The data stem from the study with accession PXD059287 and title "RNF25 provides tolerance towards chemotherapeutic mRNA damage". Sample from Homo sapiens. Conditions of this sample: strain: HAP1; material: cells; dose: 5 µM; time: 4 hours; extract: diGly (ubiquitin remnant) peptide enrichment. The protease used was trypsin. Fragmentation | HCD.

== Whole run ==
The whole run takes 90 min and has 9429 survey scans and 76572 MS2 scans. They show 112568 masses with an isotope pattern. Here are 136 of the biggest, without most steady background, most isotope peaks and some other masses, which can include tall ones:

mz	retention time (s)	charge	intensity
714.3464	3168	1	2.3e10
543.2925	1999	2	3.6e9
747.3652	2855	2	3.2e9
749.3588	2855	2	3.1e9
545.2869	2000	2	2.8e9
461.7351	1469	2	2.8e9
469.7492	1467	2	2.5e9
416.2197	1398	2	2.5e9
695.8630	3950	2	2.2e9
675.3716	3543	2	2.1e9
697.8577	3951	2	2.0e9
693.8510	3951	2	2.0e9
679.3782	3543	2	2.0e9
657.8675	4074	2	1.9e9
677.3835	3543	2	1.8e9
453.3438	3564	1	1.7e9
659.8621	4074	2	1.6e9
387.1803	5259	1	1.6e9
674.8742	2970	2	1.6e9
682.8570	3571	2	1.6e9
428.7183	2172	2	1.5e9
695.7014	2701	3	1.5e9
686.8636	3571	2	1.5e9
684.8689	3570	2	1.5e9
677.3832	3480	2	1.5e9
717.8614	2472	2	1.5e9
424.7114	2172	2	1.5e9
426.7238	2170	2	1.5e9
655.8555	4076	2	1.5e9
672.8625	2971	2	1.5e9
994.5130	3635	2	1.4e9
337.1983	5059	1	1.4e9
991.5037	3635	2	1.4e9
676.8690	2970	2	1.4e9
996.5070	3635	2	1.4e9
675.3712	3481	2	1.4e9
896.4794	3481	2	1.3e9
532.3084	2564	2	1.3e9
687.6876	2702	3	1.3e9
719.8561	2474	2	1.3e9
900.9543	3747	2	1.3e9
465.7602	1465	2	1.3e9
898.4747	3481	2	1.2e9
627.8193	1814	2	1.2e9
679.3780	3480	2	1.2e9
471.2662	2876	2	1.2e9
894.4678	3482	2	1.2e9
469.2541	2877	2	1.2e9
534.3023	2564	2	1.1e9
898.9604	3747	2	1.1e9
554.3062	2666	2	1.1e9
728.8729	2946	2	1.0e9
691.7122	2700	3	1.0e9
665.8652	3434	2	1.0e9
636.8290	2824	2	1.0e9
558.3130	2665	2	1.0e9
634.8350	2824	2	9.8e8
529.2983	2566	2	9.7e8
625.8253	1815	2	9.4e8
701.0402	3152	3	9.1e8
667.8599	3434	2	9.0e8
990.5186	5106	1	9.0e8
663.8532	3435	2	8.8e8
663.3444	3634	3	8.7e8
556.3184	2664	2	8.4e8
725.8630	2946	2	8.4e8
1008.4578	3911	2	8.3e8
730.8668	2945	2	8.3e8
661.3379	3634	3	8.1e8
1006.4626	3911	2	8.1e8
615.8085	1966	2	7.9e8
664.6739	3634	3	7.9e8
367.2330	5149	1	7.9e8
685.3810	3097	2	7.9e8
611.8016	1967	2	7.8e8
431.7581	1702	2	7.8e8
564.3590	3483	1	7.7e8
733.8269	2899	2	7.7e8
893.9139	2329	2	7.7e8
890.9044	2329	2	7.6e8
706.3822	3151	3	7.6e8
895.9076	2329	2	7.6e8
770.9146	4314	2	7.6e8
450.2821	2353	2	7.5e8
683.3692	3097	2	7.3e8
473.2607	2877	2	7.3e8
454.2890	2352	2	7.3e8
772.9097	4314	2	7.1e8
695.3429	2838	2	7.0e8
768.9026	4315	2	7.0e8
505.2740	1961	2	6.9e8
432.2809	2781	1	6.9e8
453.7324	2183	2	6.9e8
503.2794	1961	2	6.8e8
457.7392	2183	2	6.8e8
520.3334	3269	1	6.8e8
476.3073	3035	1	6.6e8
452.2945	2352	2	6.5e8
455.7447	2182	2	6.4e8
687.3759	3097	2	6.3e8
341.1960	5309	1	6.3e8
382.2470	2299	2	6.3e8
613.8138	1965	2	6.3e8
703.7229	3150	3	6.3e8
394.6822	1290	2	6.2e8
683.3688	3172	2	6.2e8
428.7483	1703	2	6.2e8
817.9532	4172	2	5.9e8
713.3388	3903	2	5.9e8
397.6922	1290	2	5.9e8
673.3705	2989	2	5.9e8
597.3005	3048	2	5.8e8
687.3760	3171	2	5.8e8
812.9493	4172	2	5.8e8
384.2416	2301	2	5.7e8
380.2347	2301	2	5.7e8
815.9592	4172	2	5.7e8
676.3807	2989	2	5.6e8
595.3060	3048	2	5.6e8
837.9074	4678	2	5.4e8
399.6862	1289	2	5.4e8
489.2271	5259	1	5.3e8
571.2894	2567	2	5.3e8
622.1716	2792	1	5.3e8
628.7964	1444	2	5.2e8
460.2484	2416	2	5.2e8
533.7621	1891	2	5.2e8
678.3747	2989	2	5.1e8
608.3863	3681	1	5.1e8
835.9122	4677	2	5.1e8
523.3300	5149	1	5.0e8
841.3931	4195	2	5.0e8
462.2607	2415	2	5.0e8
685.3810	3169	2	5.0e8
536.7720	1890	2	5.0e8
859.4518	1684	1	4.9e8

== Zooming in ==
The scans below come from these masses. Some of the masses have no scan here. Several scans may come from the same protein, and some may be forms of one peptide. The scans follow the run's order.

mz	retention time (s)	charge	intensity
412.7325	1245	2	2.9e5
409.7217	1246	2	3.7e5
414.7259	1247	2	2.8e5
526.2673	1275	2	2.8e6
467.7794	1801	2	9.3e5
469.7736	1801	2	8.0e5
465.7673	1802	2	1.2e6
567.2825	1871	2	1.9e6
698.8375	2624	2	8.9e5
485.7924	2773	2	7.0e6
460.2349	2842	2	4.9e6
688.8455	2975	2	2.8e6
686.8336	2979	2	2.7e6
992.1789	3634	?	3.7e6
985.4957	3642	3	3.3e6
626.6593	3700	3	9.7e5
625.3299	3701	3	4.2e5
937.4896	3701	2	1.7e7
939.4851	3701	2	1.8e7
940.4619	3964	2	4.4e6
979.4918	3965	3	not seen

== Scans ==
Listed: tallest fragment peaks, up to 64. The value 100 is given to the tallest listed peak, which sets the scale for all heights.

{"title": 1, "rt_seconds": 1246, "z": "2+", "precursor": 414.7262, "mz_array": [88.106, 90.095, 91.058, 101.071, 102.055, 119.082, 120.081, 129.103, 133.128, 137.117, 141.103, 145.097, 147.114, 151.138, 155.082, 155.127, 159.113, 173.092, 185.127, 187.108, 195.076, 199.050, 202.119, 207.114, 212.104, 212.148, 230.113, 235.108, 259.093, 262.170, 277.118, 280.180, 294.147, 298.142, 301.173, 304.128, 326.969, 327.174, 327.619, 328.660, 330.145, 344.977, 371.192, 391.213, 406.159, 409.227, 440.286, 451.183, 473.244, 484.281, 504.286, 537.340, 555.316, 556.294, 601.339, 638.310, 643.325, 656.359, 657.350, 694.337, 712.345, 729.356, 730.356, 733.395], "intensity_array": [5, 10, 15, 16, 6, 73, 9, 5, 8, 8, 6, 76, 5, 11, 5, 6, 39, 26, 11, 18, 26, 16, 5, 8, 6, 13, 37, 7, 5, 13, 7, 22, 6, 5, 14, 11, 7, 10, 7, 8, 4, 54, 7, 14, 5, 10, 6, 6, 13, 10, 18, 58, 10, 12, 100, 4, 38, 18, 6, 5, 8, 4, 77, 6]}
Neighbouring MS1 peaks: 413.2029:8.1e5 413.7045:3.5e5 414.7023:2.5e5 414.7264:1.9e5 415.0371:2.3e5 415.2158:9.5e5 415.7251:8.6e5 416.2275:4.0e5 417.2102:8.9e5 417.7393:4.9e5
Proposed sequence: TATALADR[Label:13C(6)15N(4)] (confidence 0.75) or something unlisted (confidence 0.25)
From: Taperin (TPRN, Q4KMQ1), if the peptide is right
Peaks accounted for: 145.10 a(2), 173.09 b(2), 656.36 y(6), 185.13 y(1), 555.32 y(5), 484.28 y(4), 371.19 y(3), 155.08 b(2)-H2O

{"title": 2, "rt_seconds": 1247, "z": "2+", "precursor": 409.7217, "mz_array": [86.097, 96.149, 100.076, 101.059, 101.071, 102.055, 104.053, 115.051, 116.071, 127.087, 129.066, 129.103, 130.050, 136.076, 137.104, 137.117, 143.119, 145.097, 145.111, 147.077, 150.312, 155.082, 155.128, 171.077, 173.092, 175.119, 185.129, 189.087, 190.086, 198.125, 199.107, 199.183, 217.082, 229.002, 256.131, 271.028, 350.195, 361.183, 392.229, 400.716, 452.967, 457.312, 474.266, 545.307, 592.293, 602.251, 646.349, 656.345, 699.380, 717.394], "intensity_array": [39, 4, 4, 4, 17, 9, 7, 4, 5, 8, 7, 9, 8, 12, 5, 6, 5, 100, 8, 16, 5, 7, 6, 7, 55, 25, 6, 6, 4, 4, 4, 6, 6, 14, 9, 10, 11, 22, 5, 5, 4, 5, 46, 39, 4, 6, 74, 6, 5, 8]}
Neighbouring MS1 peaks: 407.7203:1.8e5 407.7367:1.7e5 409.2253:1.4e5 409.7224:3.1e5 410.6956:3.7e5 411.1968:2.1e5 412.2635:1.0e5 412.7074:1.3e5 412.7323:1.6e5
Proposed sequence: TATALADR (confidence 0.99)
From: Taperin (TPRN, Q4KMQ1)
Peaks accounted for: 145.10 a(2), 646.35 y(6), 173.09 b(2), 474.27 y(4), 545.31 y(5), 86.10 Imm-L/I, 175.12 y(1), 361.18 y(3), 350.20 y(7)-H2O++, 256.13 b(3)-H2O, 717.39 y(7), 155.08 b(2)-H2O, 185.13 internal-AL, 699.38 y(7)-H2O, 400.72 parent-H2O++

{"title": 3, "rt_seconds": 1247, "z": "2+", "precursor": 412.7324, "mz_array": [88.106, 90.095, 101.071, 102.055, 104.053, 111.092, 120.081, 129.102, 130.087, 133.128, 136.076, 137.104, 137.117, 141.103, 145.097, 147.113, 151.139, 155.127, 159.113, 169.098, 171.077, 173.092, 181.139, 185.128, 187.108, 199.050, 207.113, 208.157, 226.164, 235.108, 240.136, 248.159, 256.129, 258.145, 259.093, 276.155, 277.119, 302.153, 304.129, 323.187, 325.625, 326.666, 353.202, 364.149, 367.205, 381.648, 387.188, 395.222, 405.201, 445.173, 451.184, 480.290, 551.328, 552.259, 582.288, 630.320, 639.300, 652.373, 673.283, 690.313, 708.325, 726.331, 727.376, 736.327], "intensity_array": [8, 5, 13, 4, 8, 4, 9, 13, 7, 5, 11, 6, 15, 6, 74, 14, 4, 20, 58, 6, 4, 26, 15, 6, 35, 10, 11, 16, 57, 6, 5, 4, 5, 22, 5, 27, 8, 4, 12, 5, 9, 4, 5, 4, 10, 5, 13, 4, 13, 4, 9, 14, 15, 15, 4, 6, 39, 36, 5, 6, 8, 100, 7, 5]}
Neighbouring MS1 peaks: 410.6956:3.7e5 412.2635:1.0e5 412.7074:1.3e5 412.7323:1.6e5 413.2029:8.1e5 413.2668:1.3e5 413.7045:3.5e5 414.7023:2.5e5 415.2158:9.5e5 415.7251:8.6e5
Relative to scan 2, this peptide measures about 6.02 Da heavier. Recurring here: scan 2's b(2). Shifted by that mass: scan 2's y(1) to 181.14, y(3) to 367.21, y(4) to 480.29, y(5) to 551.33, y(6) to 652.37.
Proposed sequence: TATALADR[Label:13C(6)] (confidence 0.99)
From: Taperin (TPRN, Q4KMQ1)
Peaks accounted for: 145.10 a(2), 652.37 y(6), 173.09 b(2), 551.33 y(5), 181.14 y(1), 480.29 y(4), 367.21 y(3), 353.20 y(7)-H2O++, 256.13 b(3)-H2O

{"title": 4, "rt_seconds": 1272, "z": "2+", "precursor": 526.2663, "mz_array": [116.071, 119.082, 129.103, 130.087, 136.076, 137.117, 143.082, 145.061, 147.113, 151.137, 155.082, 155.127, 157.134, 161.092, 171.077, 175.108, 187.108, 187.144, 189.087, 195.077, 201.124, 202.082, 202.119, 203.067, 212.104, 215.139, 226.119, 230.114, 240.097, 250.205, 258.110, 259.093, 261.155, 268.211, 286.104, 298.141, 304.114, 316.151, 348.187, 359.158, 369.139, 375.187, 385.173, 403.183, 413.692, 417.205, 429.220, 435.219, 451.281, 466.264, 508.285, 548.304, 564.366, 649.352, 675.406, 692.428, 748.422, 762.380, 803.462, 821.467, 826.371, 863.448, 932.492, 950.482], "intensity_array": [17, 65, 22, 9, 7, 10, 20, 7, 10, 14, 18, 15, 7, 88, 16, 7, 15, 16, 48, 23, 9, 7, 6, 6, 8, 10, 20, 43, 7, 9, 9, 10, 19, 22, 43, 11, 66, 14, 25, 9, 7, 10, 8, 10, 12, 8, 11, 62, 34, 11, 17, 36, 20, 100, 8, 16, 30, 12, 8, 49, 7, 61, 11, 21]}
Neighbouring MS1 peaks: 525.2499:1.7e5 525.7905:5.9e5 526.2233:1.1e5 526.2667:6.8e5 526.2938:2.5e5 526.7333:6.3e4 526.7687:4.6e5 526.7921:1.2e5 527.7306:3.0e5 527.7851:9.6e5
Proposed sequence: TSDVTISSNK (confidence 0.99)
From: Nuclear receptor corepressor 1 (NCOR1, O75376)
Peaks accounted for: 649.35 y(6), 161.09 a(2), 304.11 b(3), 435.22 y(4), 863.45 y(8), 189.09 b(2), 286.10 b(3)-H2O, 548.30 y(5), 748.42 y(7), 348.19 y(3), 129.10 y(1)-H2O, 950.48 y(9), 261.16 y(2), 187.14 internal-TI-CO, 171.08 b(2)-H2O, 316.15 internal-DVT, 298.14 internal-DVT-H2O, 403.18 b(4), 147.11 y(1), 375.19 a(4), 215.14 internal-TI, 130.09 y(1)-NH3, 201.12 internal-VT, 417.21 y(4)-H2O, 385.17 b(4)-H2O, 202.08 internal-SN, 203.07 internal-SD

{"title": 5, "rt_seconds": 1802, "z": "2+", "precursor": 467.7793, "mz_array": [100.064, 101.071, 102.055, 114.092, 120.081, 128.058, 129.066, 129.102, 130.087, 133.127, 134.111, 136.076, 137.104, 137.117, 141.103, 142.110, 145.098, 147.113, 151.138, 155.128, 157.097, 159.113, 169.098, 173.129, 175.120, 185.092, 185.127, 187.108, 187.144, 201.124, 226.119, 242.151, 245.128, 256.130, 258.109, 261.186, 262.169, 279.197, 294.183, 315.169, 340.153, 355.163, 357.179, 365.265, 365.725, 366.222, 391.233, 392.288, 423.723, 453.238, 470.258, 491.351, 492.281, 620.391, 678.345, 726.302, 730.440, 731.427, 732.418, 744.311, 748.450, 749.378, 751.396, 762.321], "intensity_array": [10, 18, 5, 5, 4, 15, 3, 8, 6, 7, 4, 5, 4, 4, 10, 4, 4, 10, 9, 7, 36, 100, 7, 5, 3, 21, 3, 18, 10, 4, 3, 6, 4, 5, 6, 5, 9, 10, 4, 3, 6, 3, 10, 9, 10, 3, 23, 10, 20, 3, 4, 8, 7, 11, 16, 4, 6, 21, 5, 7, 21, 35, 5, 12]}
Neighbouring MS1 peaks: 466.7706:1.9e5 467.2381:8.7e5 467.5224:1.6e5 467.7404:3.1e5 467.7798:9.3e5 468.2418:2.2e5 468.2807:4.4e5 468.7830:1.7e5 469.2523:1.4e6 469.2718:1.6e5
Proposed sequence: SVQEVLQK[Label:2H(4)] (confidence 0.99)
From: Origin recognition complex subunit 4 (ORC4, O43929)
Peaks accounted for: 159.11 a(2), 748.45 y(6), 731.43 y(6)-NH3, 187.11 b(2), 101.07 Imm-Q, 620.39 y(5), 365.73 y(6)-H2O++, 357.18 internal-VQE, 279.20 y(2), 262.17 y(2)-NH3, 151.14 y(1), 491.35 y(4), 133.13 y(1)-H2O, 169.10 b(2)-H2O, 730.44 y(6)-H2O, 261.19 y(2)-H2O, 102.06 Imm-E, 134.11 y(1)-NH3, 315.17 b(3)

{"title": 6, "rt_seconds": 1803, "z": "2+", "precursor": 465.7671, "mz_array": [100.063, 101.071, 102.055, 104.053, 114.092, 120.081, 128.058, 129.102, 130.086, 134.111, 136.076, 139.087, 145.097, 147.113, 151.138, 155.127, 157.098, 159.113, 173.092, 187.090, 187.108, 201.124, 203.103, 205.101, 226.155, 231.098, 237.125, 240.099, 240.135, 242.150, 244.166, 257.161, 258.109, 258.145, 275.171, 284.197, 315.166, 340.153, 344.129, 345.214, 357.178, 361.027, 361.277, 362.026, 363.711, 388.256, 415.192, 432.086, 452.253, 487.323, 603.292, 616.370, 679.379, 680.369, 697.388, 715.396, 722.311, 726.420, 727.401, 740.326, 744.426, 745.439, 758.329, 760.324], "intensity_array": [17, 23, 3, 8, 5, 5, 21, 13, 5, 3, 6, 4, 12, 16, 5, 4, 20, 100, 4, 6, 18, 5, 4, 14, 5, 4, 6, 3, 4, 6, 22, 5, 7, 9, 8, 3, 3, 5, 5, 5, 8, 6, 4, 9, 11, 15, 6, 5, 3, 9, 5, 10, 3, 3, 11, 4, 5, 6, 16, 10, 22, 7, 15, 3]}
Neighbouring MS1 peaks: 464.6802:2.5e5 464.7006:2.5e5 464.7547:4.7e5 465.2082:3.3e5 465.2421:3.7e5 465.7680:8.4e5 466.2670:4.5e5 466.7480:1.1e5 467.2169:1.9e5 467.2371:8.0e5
Against scan 5, this peptide measures about 4.02 Da lighter. Recurring here: that scan's b(2) and b(3). Shifted by that mass: scan 5's y(1) to 147.11, y(2) to 275.17, y(4) to 487.32, y(5) to 616.37, y(6) to 744.43.
Proposed sequence: SVQEVLQK (confidence 0.99)
From: Origin recognition complex subunit 4 (ORC4, O43929)
Peaks accounted for: 159.11 a(2), 101.07 Imm-Q, 244.17 y(4)++, 744.43 y(6), 187.11 b(2), 727.40 y(6)-NH3, 147.11 y(1), 388.26 y(3), 129.10 y(1)-H2O, 363.71 y(6)-H2O++, 616.37 y(5), 258.15 y(2)-NH3, 487.32 y(4), 275.17 y(2), 357.18 internal-VQE, 258.11 internal-QE, 242.15 internal-LQ, 726.42 y(6)-H2O, 257.16 y(2)-H2O, 130.09 y(1)-NH3, 102.06 Imm-E, 240.10 internal-QE-H2O, 315.17 b(3)

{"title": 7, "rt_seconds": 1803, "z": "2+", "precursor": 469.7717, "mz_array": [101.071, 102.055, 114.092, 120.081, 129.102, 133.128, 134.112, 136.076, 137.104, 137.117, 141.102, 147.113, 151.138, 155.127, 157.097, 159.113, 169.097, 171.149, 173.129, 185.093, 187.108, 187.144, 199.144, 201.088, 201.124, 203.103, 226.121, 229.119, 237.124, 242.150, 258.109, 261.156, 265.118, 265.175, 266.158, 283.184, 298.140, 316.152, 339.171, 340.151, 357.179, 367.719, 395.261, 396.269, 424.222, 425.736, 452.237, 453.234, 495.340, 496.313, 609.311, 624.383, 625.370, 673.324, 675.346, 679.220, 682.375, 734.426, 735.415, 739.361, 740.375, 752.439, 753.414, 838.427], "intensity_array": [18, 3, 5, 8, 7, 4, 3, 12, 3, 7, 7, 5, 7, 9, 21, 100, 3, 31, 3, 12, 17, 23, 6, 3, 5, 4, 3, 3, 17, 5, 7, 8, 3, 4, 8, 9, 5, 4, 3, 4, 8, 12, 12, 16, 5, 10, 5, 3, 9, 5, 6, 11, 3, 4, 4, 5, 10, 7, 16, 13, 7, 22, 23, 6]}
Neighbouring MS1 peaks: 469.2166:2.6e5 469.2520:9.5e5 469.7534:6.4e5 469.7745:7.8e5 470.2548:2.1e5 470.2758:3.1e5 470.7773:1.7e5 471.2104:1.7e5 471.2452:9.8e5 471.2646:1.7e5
Compared with scan 6, this peptide measures about 8.01 Da heavier. The peaks in common include that scan's b(2). Shifted by that mass: that scan's y(1) to 155.13, y(2) to 283.18, y(3) to 396.27, y(4) to 495.34, y(5) to 624.38.
Proposed sequence: SVQEVLQK[Label:13C(6)15N(2)] (confidence 0.99)
From: Origin recognition complex subunit 4 (ORC4, O43929)
Peaks accounted for: 159.11 a(2), 752.44 y(6), 101.07 Imm-Q, 187.11 b(2), 735.42 y(6)-NH3, 396.27 y(3), 367.72 y(6)-H2O++, 624.38 y(5), 155.13 y(1), 495.34 y(4), 283.18 y(2), 266.16 y(2)-NH3, 357.18 internal-VQE, 137.12 y(1)-H2O, 734.43 y(6)-H2O, 298.14 b(3)-NH3, 265.18 y(2)-H2O, 169.10 b(2)-H2O, 102.06 Imm-E

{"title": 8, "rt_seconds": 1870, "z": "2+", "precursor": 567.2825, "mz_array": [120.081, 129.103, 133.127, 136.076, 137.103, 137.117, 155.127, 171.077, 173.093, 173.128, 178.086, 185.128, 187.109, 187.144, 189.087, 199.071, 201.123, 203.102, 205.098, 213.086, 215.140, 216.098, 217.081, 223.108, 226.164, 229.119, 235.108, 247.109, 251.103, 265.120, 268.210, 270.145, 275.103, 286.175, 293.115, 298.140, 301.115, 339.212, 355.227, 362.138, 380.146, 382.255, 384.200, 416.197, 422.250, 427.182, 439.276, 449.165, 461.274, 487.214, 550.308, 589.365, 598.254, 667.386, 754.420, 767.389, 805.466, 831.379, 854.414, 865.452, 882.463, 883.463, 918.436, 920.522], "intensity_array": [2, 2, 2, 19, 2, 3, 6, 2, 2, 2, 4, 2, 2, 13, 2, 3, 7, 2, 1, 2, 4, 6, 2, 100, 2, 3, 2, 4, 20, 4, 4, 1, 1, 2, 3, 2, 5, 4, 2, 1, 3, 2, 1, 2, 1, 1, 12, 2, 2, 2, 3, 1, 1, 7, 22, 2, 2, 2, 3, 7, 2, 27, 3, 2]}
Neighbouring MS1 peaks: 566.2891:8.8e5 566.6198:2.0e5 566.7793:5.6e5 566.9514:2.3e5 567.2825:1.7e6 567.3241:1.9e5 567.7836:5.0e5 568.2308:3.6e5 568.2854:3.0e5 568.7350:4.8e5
Proposed sequence: SYESVEGNIK[Label:13C(6)15N(2)] (confidence 0.99)
From: Nuclear receptor corepressor 1 (NCOR1, O75376)
Peaks accounted for: 223.11 a(2), 883.46 y(8), 754.42 y(7), 251.10 b(2), 136.08 Imm-Y, 439.28 y(4), 865.45 y(8)-H2O, 667.39 y(6), 201.12 internal-VE-CO, 155.13 y(1), 301.12 internal-EGN, 265.12 internal-YE-CO, 268.21 y(2), 550.31 y(5)-H2O, 199.07 internal-ES-H2O, 137.12 y(1)-H2O, 380.15 b(3), 293.12 internal-YE, 229.12 internal-VE, 449.17 b(4)-H2O, 382.26 y(3), 189.09 internal-ES-CO, 187.11 internal-SV, 217.08 internal-ES, 422.25 y(4)-NH3, 275.10 internal-YE-H2O, 362.14 b(3)-H2O

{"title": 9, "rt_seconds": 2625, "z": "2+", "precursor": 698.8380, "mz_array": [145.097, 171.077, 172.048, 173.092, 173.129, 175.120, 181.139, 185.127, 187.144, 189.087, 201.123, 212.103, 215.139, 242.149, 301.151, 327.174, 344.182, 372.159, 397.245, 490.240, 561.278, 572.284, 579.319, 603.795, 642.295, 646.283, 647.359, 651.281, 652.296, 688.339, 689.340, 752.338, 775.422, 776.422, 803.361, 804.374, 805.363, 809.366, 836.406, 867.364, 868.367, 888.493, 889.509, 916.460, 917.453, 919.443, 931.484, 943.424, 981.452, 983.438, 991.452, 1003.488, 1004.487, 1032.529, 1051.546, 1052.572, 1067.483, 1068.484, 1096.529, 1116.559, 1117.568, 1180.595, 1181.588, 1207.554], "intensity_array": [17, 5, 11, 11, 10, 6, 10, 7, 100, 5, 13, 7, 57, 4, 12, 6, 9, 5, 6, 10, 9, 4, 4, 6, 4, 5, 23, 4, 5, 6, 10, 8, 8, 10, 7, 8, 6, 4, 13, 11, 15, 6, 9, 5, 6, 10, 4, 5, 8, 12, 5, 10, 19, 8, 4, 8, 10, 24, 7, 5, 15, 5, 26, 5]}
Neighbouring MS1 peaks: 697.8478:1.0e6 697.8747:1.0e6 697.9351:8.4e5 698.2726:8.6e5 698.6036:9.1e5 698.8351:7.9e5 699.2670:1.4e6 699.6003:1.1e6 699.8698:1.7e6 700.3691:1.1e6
Proposed sequence: TAQIM[Oxidation]FQAYGDK[Label:13C(6)15N(2)] (confidence 0.99)
From: Acetyl-CoA carboxylase 1 (ACACA, Q13085)
Peaks accounted for: 145.10 a(2), 836.41 b(7), 983.44 y(8), 301.15 b(3), 173.09 b(2), 919.44 y(8)-CH4SO, 490.24 y(4), 689.34 y(6), 561.28 b(5), 1032.53 y(9)-CH4SO, 1096.53 y(9), 327.17 y(3), 603.80 y(10)-H2O++, 1207.55 y(10)-NH3

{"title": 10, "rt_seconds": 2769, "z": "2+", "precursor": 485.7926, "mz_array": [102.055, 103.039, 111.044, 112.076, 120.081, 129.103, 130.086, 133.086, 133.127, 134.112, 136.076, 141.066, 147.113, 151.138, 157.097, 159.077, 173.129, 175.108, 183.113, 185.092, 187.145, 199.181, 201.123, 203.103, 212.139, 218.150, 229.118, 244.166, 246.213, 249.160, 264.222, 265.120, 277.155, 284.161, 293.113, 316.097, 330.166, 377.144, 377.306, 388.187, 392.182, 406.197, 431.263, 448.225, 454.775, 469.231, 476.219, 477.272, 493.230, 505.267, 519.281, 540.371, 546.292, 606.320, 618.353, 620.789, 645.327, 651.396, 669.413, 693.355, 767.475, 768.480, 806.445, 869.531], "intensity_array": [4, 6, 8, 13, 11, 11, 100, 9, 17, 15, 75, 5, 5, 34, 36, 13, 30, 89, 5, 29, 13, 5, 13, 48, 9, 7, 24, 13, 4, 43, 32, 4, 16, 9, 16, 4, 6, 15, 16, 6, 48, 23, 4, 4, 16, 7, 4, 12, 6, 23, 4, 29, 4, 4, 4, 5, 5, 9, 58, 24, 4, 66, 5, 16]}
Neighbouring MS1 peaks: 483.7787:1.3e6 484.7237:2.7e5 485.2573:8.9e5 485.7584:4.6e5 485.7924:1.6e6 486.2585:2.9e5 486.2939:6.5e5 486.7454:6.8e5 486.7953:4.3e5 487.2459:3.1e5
Proposed sequence: TTVEYLIK[Label:2H(4)] (confidence 0.99)
From: Acetyl-CoA carboxylase 1 (ACACA, Q13085)
Peaks accounted for: 175.11 a(2), 136.08 Imm-Y, 768.48 y(6), 669.41 y(5), 392.18 internal-VEY, 203.10 b(2), 249.16 internal-YL-CO, 151.14 y(1), 264.22 y(2), 173.13 internal-TV-CO, 540.37 y(4), 185.09 b(2)-H2O, 229.12 internal-VE, 505.27 internal-VEYL, 406.20 internal-EYL, 133.13 y(1)-H2O, 293.11 internal-EY, 377.31 y(3), 277.16 internal-YL, 869.53 y(7), 134.11 y(1)-NH3, 201.12 internal-TV, 651.40 y(5)-H2O, 284.16 b(3)-H2O, 493.23 internal-TVEY, 388.19 internal-EYL-H2O, 330.17 internal-TVE, 183.11 internal-TV-H2O, 519.28 internal-EYLI, 246.21 y(2)-H2O, 102.06 Imm-E, 265.12 internal-EY-CO

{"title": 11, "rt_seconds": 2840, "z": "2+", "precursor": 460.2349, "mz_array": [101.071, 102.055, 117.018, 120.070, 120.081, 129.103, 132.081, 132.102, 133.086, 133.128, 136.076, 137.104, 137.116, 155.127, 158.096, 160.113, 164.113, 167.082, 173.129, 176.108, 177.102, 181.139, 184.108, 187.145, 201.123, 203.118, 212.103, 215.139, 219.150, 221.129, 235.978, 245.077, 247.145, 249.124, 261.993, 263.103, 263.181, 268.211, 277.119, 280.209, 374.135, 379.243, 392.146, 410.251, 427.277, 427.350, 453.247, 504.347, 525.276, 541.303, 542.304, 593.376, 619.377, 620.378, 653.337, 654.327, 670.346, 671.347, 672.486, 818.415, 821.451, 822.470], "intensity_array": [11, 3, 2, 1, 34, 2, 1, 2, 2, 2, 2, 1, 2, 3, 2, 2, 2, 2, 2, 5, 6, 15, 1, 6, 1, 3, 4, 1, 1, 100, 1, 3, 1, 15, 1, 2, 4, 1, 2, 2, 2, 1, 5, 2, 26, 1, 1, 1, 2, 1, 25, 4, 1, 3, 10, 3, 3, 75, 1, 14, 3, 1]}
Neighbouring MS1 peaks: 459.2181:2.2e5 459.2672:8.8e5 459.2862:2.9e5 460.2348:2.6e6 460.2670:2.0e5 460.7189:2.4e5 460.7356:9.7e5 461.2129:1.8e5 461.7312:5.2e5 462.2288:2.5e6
Proposed sequence: TFEDFVR[Label:13C(6)] (confidence 0.99)
From: Acetyl-CoA carboxylase 1 (ACACA, Q13085)
Peaks accounted for: 221.13 a(2), 671.35 y(5), 120.08 Imm-F, 427.28 y(3), 542.30 y(4), 181.14 y(1), 249.12 b(2), 818.42 y(6), 653.34 y(5)-H2O, 392.15 internal-FED, 263.18 y(2)-NH3, 245.08 internal-ED, 102.06 Imm-E, 280.21 y(2), 410.25 y(3)-NH3, 525.28 y(4)-NH3, 164.11 y(1)-NH3, 277.12 internal-FE, 263.10 internal-DF, 374.14 internal-FED-H2O, 247.15 internal-FV, 219.15 internal-FV-CO

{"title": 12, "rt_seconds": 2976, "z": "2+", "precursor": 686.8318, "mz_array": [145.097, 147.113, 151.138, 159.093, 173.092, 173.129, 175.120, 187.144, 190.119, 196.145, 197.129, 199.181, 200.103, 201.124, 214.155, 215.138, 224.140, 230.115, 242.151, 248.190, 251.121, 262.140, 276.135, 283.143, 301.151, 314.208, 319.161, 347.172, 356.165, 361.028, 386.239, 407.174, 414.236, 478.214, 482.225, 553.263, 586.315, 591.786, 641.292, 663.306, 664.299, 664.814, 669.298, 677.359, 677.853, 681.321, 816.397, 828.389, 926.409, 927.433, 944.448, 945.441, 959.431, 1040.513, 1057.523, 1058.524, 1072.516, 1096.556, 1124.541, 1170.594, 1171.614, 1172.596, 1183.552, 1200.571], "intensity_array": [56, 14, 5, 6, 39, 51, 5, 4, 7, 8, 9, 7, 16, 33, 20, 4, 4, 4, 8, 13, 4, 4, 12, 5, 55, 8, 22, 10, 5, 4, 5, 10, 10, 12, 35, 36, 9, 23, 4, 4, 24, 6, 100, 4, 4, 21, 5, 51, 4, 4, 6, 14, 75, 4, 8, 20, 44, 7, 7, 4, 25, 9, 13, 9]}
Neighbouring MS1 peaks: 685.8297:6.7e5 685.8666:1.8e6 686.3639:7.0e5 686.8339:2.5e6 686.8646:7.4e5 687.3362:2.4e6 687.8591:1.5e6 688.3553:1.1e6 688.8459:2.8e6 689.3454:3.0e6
Compared with scan 9, the neutral mass is about 24.01 Da lighter. The peaks in common include that scan's b(2) and b(3). Moved by the same mass: that scan's y(8) to 959.43, y(9) to 1072.52.
Proposed sequence: TAQIMFQAYGDK (confidence 0.99)
From: Acetyl-CoA carboxylase 1 (ACACA, Q13085)
Peaks accounted for: 959.43 y(8), 145.10 a(2), 301.15 b(3), 828.39 y(7), 1072.52 y(9), 173.09 b(2), 553.26 y(5), 482.23 y(4), 664.30 y(6)-NH3, 591.79 y(10)-H2O++, 319.16 y(3), 681.32 y(6), 214.16 internal-QI-CO, 200.10 internal-AQ, 147.11 y(1), 1183.55 y(10)-NH3, 276.14 internal-FQ, 478.21 internal-MFQA, 414.24 b(4), 407.17 internal-MFQ, 347.17 internal-FQA, 1200.57 y(10), 242.15 internal-QI, 386.24 a(4), 283.14 b(3)-H2O, 262.14 y(2), 663.31 y(6)-H2O

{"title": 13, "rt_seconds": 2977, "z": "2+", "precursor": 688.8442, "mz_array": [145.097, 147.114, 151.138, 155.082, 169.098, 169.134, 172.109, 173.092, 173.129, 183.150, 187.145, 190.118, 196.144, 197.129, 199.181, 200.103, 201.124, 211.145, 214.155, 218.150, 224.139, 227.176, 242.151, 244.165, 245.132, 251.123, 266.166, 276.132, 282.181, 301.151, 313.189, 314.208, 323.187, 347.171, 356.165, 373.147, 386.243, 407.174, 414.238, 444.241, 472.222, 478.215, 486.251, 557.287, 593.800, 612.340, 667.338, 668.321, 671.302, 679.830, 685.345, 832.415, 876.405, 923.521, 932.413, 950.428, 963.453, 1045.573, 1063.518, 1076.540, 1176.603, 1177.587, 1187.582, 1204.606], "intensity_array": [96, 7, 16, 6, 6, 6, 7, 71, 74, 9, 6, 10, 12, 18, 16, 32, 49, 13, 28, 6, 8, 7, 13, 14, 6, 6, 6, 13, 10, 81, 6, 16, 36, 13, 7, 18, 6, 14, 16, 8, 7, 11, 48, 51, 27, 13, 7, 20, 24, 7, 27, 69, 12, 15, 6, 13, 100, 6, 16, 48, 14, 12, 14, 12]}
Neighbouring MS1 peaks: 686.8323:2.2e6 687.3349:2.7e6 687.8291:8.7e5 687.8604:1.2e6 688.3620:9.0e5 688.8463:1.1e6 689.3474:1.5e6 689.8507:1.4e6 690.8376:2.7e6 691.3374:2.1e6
Against scan 12, this peptide measures about 4.02 Da heavier. Shared peaks include that scan's b(2), b(3) and b(4). Moved by the same mass: that scan's y(1) to 151.14, y(2) to 266.17, y(3) to 323.19, y(4) to 486.25, y(5) to 557.29.
Proposed sequence: TAQIMFQAYGDK[Label:2H(4)] (confidence 0.99)
From: Acetyl-CoA carboxylase 1 (ACACA, Q13085)
Peaks accounted for: 963.45 y(8), 145.10 a(2), 301.15 b(3), 173.09 b(2), 832.42 y(7), 557.29 y(5), 486.25 y(4), 1076.54 y(9), 323.19 y(3), 200.10 internal-AQ, 214.16 internal-QI-CO, 685.35 y(6), 593.80 y(10)-H2O++, 668.32 y(6)-NH3, 151.14 y(1), 414.24 b(4), 407.17 internal-MFQ, 1187.58 y(10)-NH3, 276.13 internal-FQ, 242.15 internal-QI, 347.17 internal-FQA, 1204.61 y(10), 478.22 internal-MFQA, 667.34 y(6)-H2O, 172.11 internal-AQ-CO, 266.17 y(2), 313.19 internal-AQI, 245.13 internal-IM, 155.08 b(2)-H2O, 386.24 a(4)

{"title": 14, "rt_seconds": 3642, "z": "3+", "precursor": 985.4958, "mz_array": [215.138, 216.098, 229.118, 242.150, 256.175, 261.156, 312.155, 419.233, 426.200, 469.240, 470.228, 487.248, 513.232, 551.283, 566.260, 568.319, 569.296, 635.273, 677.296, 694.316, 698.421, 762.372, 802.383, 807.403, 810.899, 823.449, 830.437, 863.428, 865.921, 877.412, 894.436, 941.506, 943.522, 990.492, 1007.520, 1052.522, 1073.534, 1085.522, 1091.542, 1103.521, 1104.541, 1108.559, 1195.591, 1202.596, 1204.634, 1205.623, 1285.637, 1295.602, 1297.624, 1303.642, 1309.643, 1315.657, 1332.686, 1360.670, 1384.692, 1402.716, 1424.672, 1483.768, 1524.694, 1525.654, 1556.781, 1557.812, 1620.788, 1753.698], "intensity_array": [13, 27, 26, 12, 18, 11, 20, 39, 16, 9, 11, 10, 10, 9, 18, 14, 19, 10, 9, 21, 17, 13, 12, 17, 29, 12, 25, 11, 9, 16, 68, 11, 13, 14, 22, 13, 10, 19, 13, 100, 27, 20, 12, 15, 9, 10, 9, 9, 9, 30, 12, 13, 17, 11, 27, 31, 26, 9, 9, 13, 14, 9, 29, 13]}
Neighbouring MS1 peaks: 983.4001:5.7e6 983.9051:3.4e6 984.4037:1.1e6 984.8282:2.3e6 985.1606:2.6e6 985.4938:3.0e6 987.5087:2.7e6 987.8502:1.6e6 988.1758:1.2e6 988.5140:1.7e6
Proposed sequence: DIYDQK[GG]LTLQPVDNSTISLQM[Oxidation]GTNK with an M+2 precursor (confidence 0.98)
From: Calponin-3 (CNN3, Q15417)
Peaks accounted for: 894.44 y(8), 1620.79 y(15), 810.90 y(15)++, 216.10 internal-TN, 229.12 b(2), 1424.67 y(13), 830.44 y(8)-CH4SO, 1007.52 y(9), 694.32 y(6), 1108.56 y(10), 312.16 internal-PVD, 566.26 y(5), 807.40 y(7), 1332.69 b(10), 877.41 b(6), 426.20 internal-PVDN, 990.49 b(7), 943.52 y(9)-CH4SO, 1091.54 b(8), 1315.66 b(10)-NH3, 215.14 internal-LT, 762.37 y(14)++, 1195.59 y(11), 1309.64 y(12), 242.15 internal-LQ, 802.38 y(15)-NH3++, 261.16 y(2), 1360.67 y(13)-CH4SO, 635.27 b(5), 1073.53 b(18)++, 513.23 internal-PVDNS, 1204.63 b(9), 677.30 y(6)-NH3, 865.92 y(16)-H2O++

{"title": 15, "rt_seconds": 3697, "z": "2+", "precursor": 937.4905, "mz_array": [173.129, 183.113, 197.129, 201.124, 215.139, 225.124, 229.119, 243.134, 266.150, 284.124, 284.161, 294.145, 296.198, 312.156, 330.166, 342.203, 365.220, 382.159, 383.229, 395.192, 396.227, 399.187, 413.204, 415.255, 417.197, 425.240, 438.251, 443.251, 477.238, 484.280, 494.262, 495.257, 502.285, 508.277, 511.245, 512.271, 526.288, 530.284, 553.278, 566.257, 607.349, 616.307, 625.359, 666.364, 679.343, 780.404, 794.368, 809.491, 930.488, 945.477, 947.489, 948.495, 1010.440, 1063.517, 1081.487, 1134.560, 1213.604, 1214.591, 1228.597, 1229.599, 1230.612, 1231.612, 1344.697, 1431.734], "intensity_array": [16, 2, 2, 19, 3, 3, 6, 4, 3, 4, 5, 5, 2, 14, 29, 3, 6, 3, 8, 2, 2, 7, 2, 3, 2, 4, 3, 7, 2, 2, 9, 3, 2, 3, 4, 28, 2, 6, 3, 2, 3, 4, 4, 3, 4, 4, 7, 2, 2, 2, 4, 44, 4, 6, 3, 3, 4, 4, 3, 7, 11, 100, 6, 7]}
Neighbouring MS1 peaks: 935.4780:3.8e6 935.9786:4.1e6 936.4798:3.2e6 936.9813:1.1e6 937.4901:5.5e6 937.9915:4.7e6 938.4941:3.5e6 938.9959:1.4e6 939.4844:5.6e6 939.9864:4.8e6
Proposed sequence: TVELSIPADPANLDSEAK[Label:2H(4)] (confidence 0.99)
From: Acetyl-CoA carboxylase 1 (ACACA, Q13085)
Peaks accounted for: 1231.61 y(12), 948.50 y(9), 330.17 b(3), 512.27 b(5)-H2O, 201.12 b(2), 173.13 a(2), 312.16 b(3)-H2O, 1431.73 y(14), 443.25 b(4), 1063.52 y(10), 530.28 b(5), 229.12 internal-VE, 1344.70 y(13), 425.24 b(4)-H2O, 625.36 b(6)-H2O, 284.12 internal-PAD, 616.31 y(12)++, 1214.59 y(12)-NH3, 1213.60 y(12)-H2O, 243.13 internal-EL, 780.40 y(7), 1134.56 y(11), 666.36 y(6), 215.14 internal-EL-CO, 553.28 y(5), 438.25 y(4), 342.20 internal-VEL, 225.12 internal-EL-H2O, 415.26 a(4), 396.23 internal-PANL, 930.49 y(9)-H2O, 502.29 a(5), 183.11 b(2)-H2O, 566.26 internal-PADPAN

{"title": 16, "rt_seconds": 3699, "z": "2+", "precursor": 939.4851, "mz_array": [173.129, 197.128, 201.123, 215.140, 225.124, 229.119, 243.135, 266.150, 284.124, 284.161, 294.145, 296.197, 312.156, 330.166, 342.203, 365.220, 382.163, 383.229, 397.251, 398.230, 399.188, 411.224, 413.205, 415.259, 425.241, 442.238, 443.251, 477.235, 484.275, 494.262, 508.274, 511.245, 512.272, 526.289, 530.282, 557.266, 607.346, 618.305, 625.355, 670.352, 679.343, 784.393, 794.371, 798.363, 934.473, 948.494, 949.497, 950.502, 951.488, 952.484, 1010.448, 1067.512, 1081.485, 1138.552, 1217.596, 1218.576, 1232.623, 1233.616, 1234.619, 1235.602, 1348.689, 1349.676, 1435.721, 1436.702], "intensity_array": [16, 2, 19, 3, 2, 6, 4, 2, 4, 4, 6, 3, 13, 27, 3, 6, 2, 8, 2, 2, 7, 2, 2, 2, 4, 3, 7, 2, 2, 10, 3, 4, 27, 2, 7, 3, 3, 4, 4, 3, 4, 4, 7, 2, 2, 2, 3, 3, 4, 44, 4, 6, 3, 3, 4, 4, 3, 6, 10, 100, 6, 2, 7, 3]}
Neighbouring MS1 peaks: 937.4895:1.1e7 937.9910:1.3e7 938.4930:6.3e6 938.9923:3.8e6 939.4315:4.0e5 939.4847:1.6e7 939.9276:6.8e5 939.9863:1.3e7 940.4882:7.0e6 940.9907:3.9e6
Compared with scan 15, this peptide measures about 3.99 Da heavier. Recurring here: that scan's b(2), b(3), b(4) and b(5). Moved by the same mass: scan 15's y(4) to 442.24, y(5) to 557.27, y(6) to 670.35, y(7) to 784.39, y(9) to 952.48.
Proposed sequence: TVELSIPADPANLDSEAK[Label:13C(6)15N(2)] (confidence 0.99)
From: Acetyl-CoA carboxylase 1 (ACACA, Q13085)
Peaks accounted for: 1235.60 y(12), 952.48 y(9), 330.17 b(3), 512.27 b(5)-H2O, 201.12 b(2), 173.13 a(2), 312.16 b(3)-H2O, 443.25 b(4), 530.28 b(5), 1435.72 y(14), 229.12 internal-VE, 1067.51 y(10), 1348.69 y(13), 618.31 y(12)++, 1217.60 y(12)-H2O, 425.24 b(4)-H2O, 625.36 b(6)-H2O, 784.39 y(7), 284.12 internal-PAD, 243.14 internal-EL, 1218.58 y(12)-NH3, 442.24 y(4), 215.14 internal-EL-CO, 557.27 y(5), 670.35 y(6), 342.20 internal-VEL, 1138.55 y(11), 225.12 internal-EL-H2O, 934.47 y(9)-H2O, 415.26 a(4)

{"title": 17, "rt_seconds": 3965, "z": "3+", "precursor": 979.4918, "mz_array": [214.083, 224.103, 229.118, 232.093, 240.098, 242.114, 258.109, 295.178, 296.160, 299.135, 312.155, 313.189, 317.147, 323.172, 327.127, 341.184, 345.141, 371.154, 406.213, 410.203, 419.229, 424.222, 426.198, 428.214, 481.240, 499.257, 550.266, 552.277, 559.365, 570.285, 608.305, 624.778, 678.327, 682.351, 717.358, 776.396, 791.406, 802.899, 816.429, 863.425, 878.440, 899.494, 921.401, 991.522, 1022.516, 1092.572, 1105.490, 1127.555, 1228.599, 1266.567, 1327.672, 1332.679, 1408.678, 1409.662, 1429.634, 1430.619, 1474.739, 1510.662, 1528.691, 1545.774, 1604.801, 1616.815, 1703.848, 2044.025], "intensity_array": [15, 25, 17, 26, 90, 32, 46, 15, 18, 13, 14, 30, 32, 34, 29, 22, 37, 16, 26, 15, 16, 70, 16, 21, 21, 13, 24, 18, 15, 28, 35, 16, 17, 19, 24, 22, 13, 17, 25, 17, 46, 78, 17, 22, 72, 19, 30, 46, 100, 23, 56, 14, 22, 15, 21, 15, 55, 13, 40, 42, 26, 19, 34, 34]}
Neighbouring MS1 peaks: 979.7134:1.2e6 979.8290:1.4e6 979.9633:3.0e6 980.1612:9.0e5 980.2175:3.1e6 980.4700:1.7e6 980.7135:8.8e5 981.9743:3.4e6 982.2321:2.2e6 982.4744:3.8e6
Proposed sequence: DIYDQK[GG]LTLQPVDNSTISLQMGTNK (confidence 0.90)
From: Calponin-3 (CNN3, Q15417)
Peaks accounted for: 878.44 y(8), 1604.80 y(15), 550.27 y(5), 1408.68 y(13), 991.52 y(9), 1092.57 y(10), 229.12 b(2), 678.33 y(6), 802.90 y(15)++, 419.23 y(4), 1332.68 b(10), 791.41 y(7)

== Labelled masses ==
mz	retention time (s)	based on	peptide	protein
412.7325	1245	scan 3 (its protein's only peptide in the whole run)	TATALADR[Label:13C(6)]	TPRN (rests on one peptide)
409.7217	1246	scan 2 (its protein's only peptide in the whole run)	TATALADR	TPRN (rests on one peptide)
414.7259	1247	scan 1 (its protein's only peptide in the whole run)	TATALADR[Label:13C(6)15N(4)] (uncertain)	TPRN, if the peptide is right (rests on one peptide)
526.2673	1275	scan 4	TSDVTISSNK	NCOR1
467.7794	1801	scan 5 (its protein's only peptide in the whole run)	SVQEVLQK[Label:2H(4)]	ORC4 (rests on one peptide)
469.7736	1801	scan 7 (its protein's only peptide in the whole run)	SVQEVLQK[Label:13C(6)15N(2)]	ORC4 (rests on one peptide)
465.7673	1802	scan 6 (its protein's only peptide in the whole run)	SVQEVLQK	ORC4 (rests on one peptide)
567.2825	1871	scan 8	SYESVEGNIK[Label:13C(6)15N(2)]	NCOR1
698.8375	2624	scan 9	TAQIM[Oxidation]FQAYGDK[Label:13C(6)15N(2)]	ACACA
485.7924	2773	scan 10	TTVEYLIK[Label:2H(4)]	ACACA
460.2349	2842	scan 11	TFEDFVR[Label:13C(6)]	ACACA
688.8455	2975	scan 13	TAQIMFQAYGDK[Label:2H(4)]	ACACA
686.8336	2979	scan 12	TAQIMFQAYGDK	ACACA
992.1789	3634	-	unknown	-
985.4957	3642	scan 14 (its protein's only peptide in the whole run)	DIYDQK[GG]LTLQPVDNSTISLQM[Oxidation]GTNK with an M+2 precursor	CNN3 (rests on one peptide)
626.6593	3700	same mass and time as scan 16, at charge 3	TVELSIPADPANLDSEAK[Label:13C(6)15N(2)]	ACACA
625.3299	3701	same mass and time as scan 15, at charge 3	TVELSIPADPANLDSEAK[Label:2H(4)]	ACACA
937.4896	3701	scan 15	TVELSIPADPANLDSEAK[Label:2H(4)]	ACACA
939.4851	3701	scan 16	TVELSIPADPANLDSEAK[Label:13C(6)15N(2)]	ACACA
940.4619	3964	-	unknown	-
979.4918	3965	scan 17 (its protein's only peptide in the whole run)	DIYDQK[GG]LTLQPVDNSTISLQMGTNK	CNN3 (rests on one peptide)

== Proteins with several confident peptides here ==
- Scans 4 and 8: 2 peptides of Nuclear receptor corepressor 1 (NCOR1, O75376). These scans cover residues 1246-1255 and 1502-1511 of its 2440 residues.
- Scans 9, 10, 11, 12, 13, 15 and 16: 4 peptides of Acetyl-CoA carboxylase 1 (ACACA, Q13085). These scans cover residues 589-596, 1241-1247, 1553-1564 and 1992-2009 of its 2346 residues.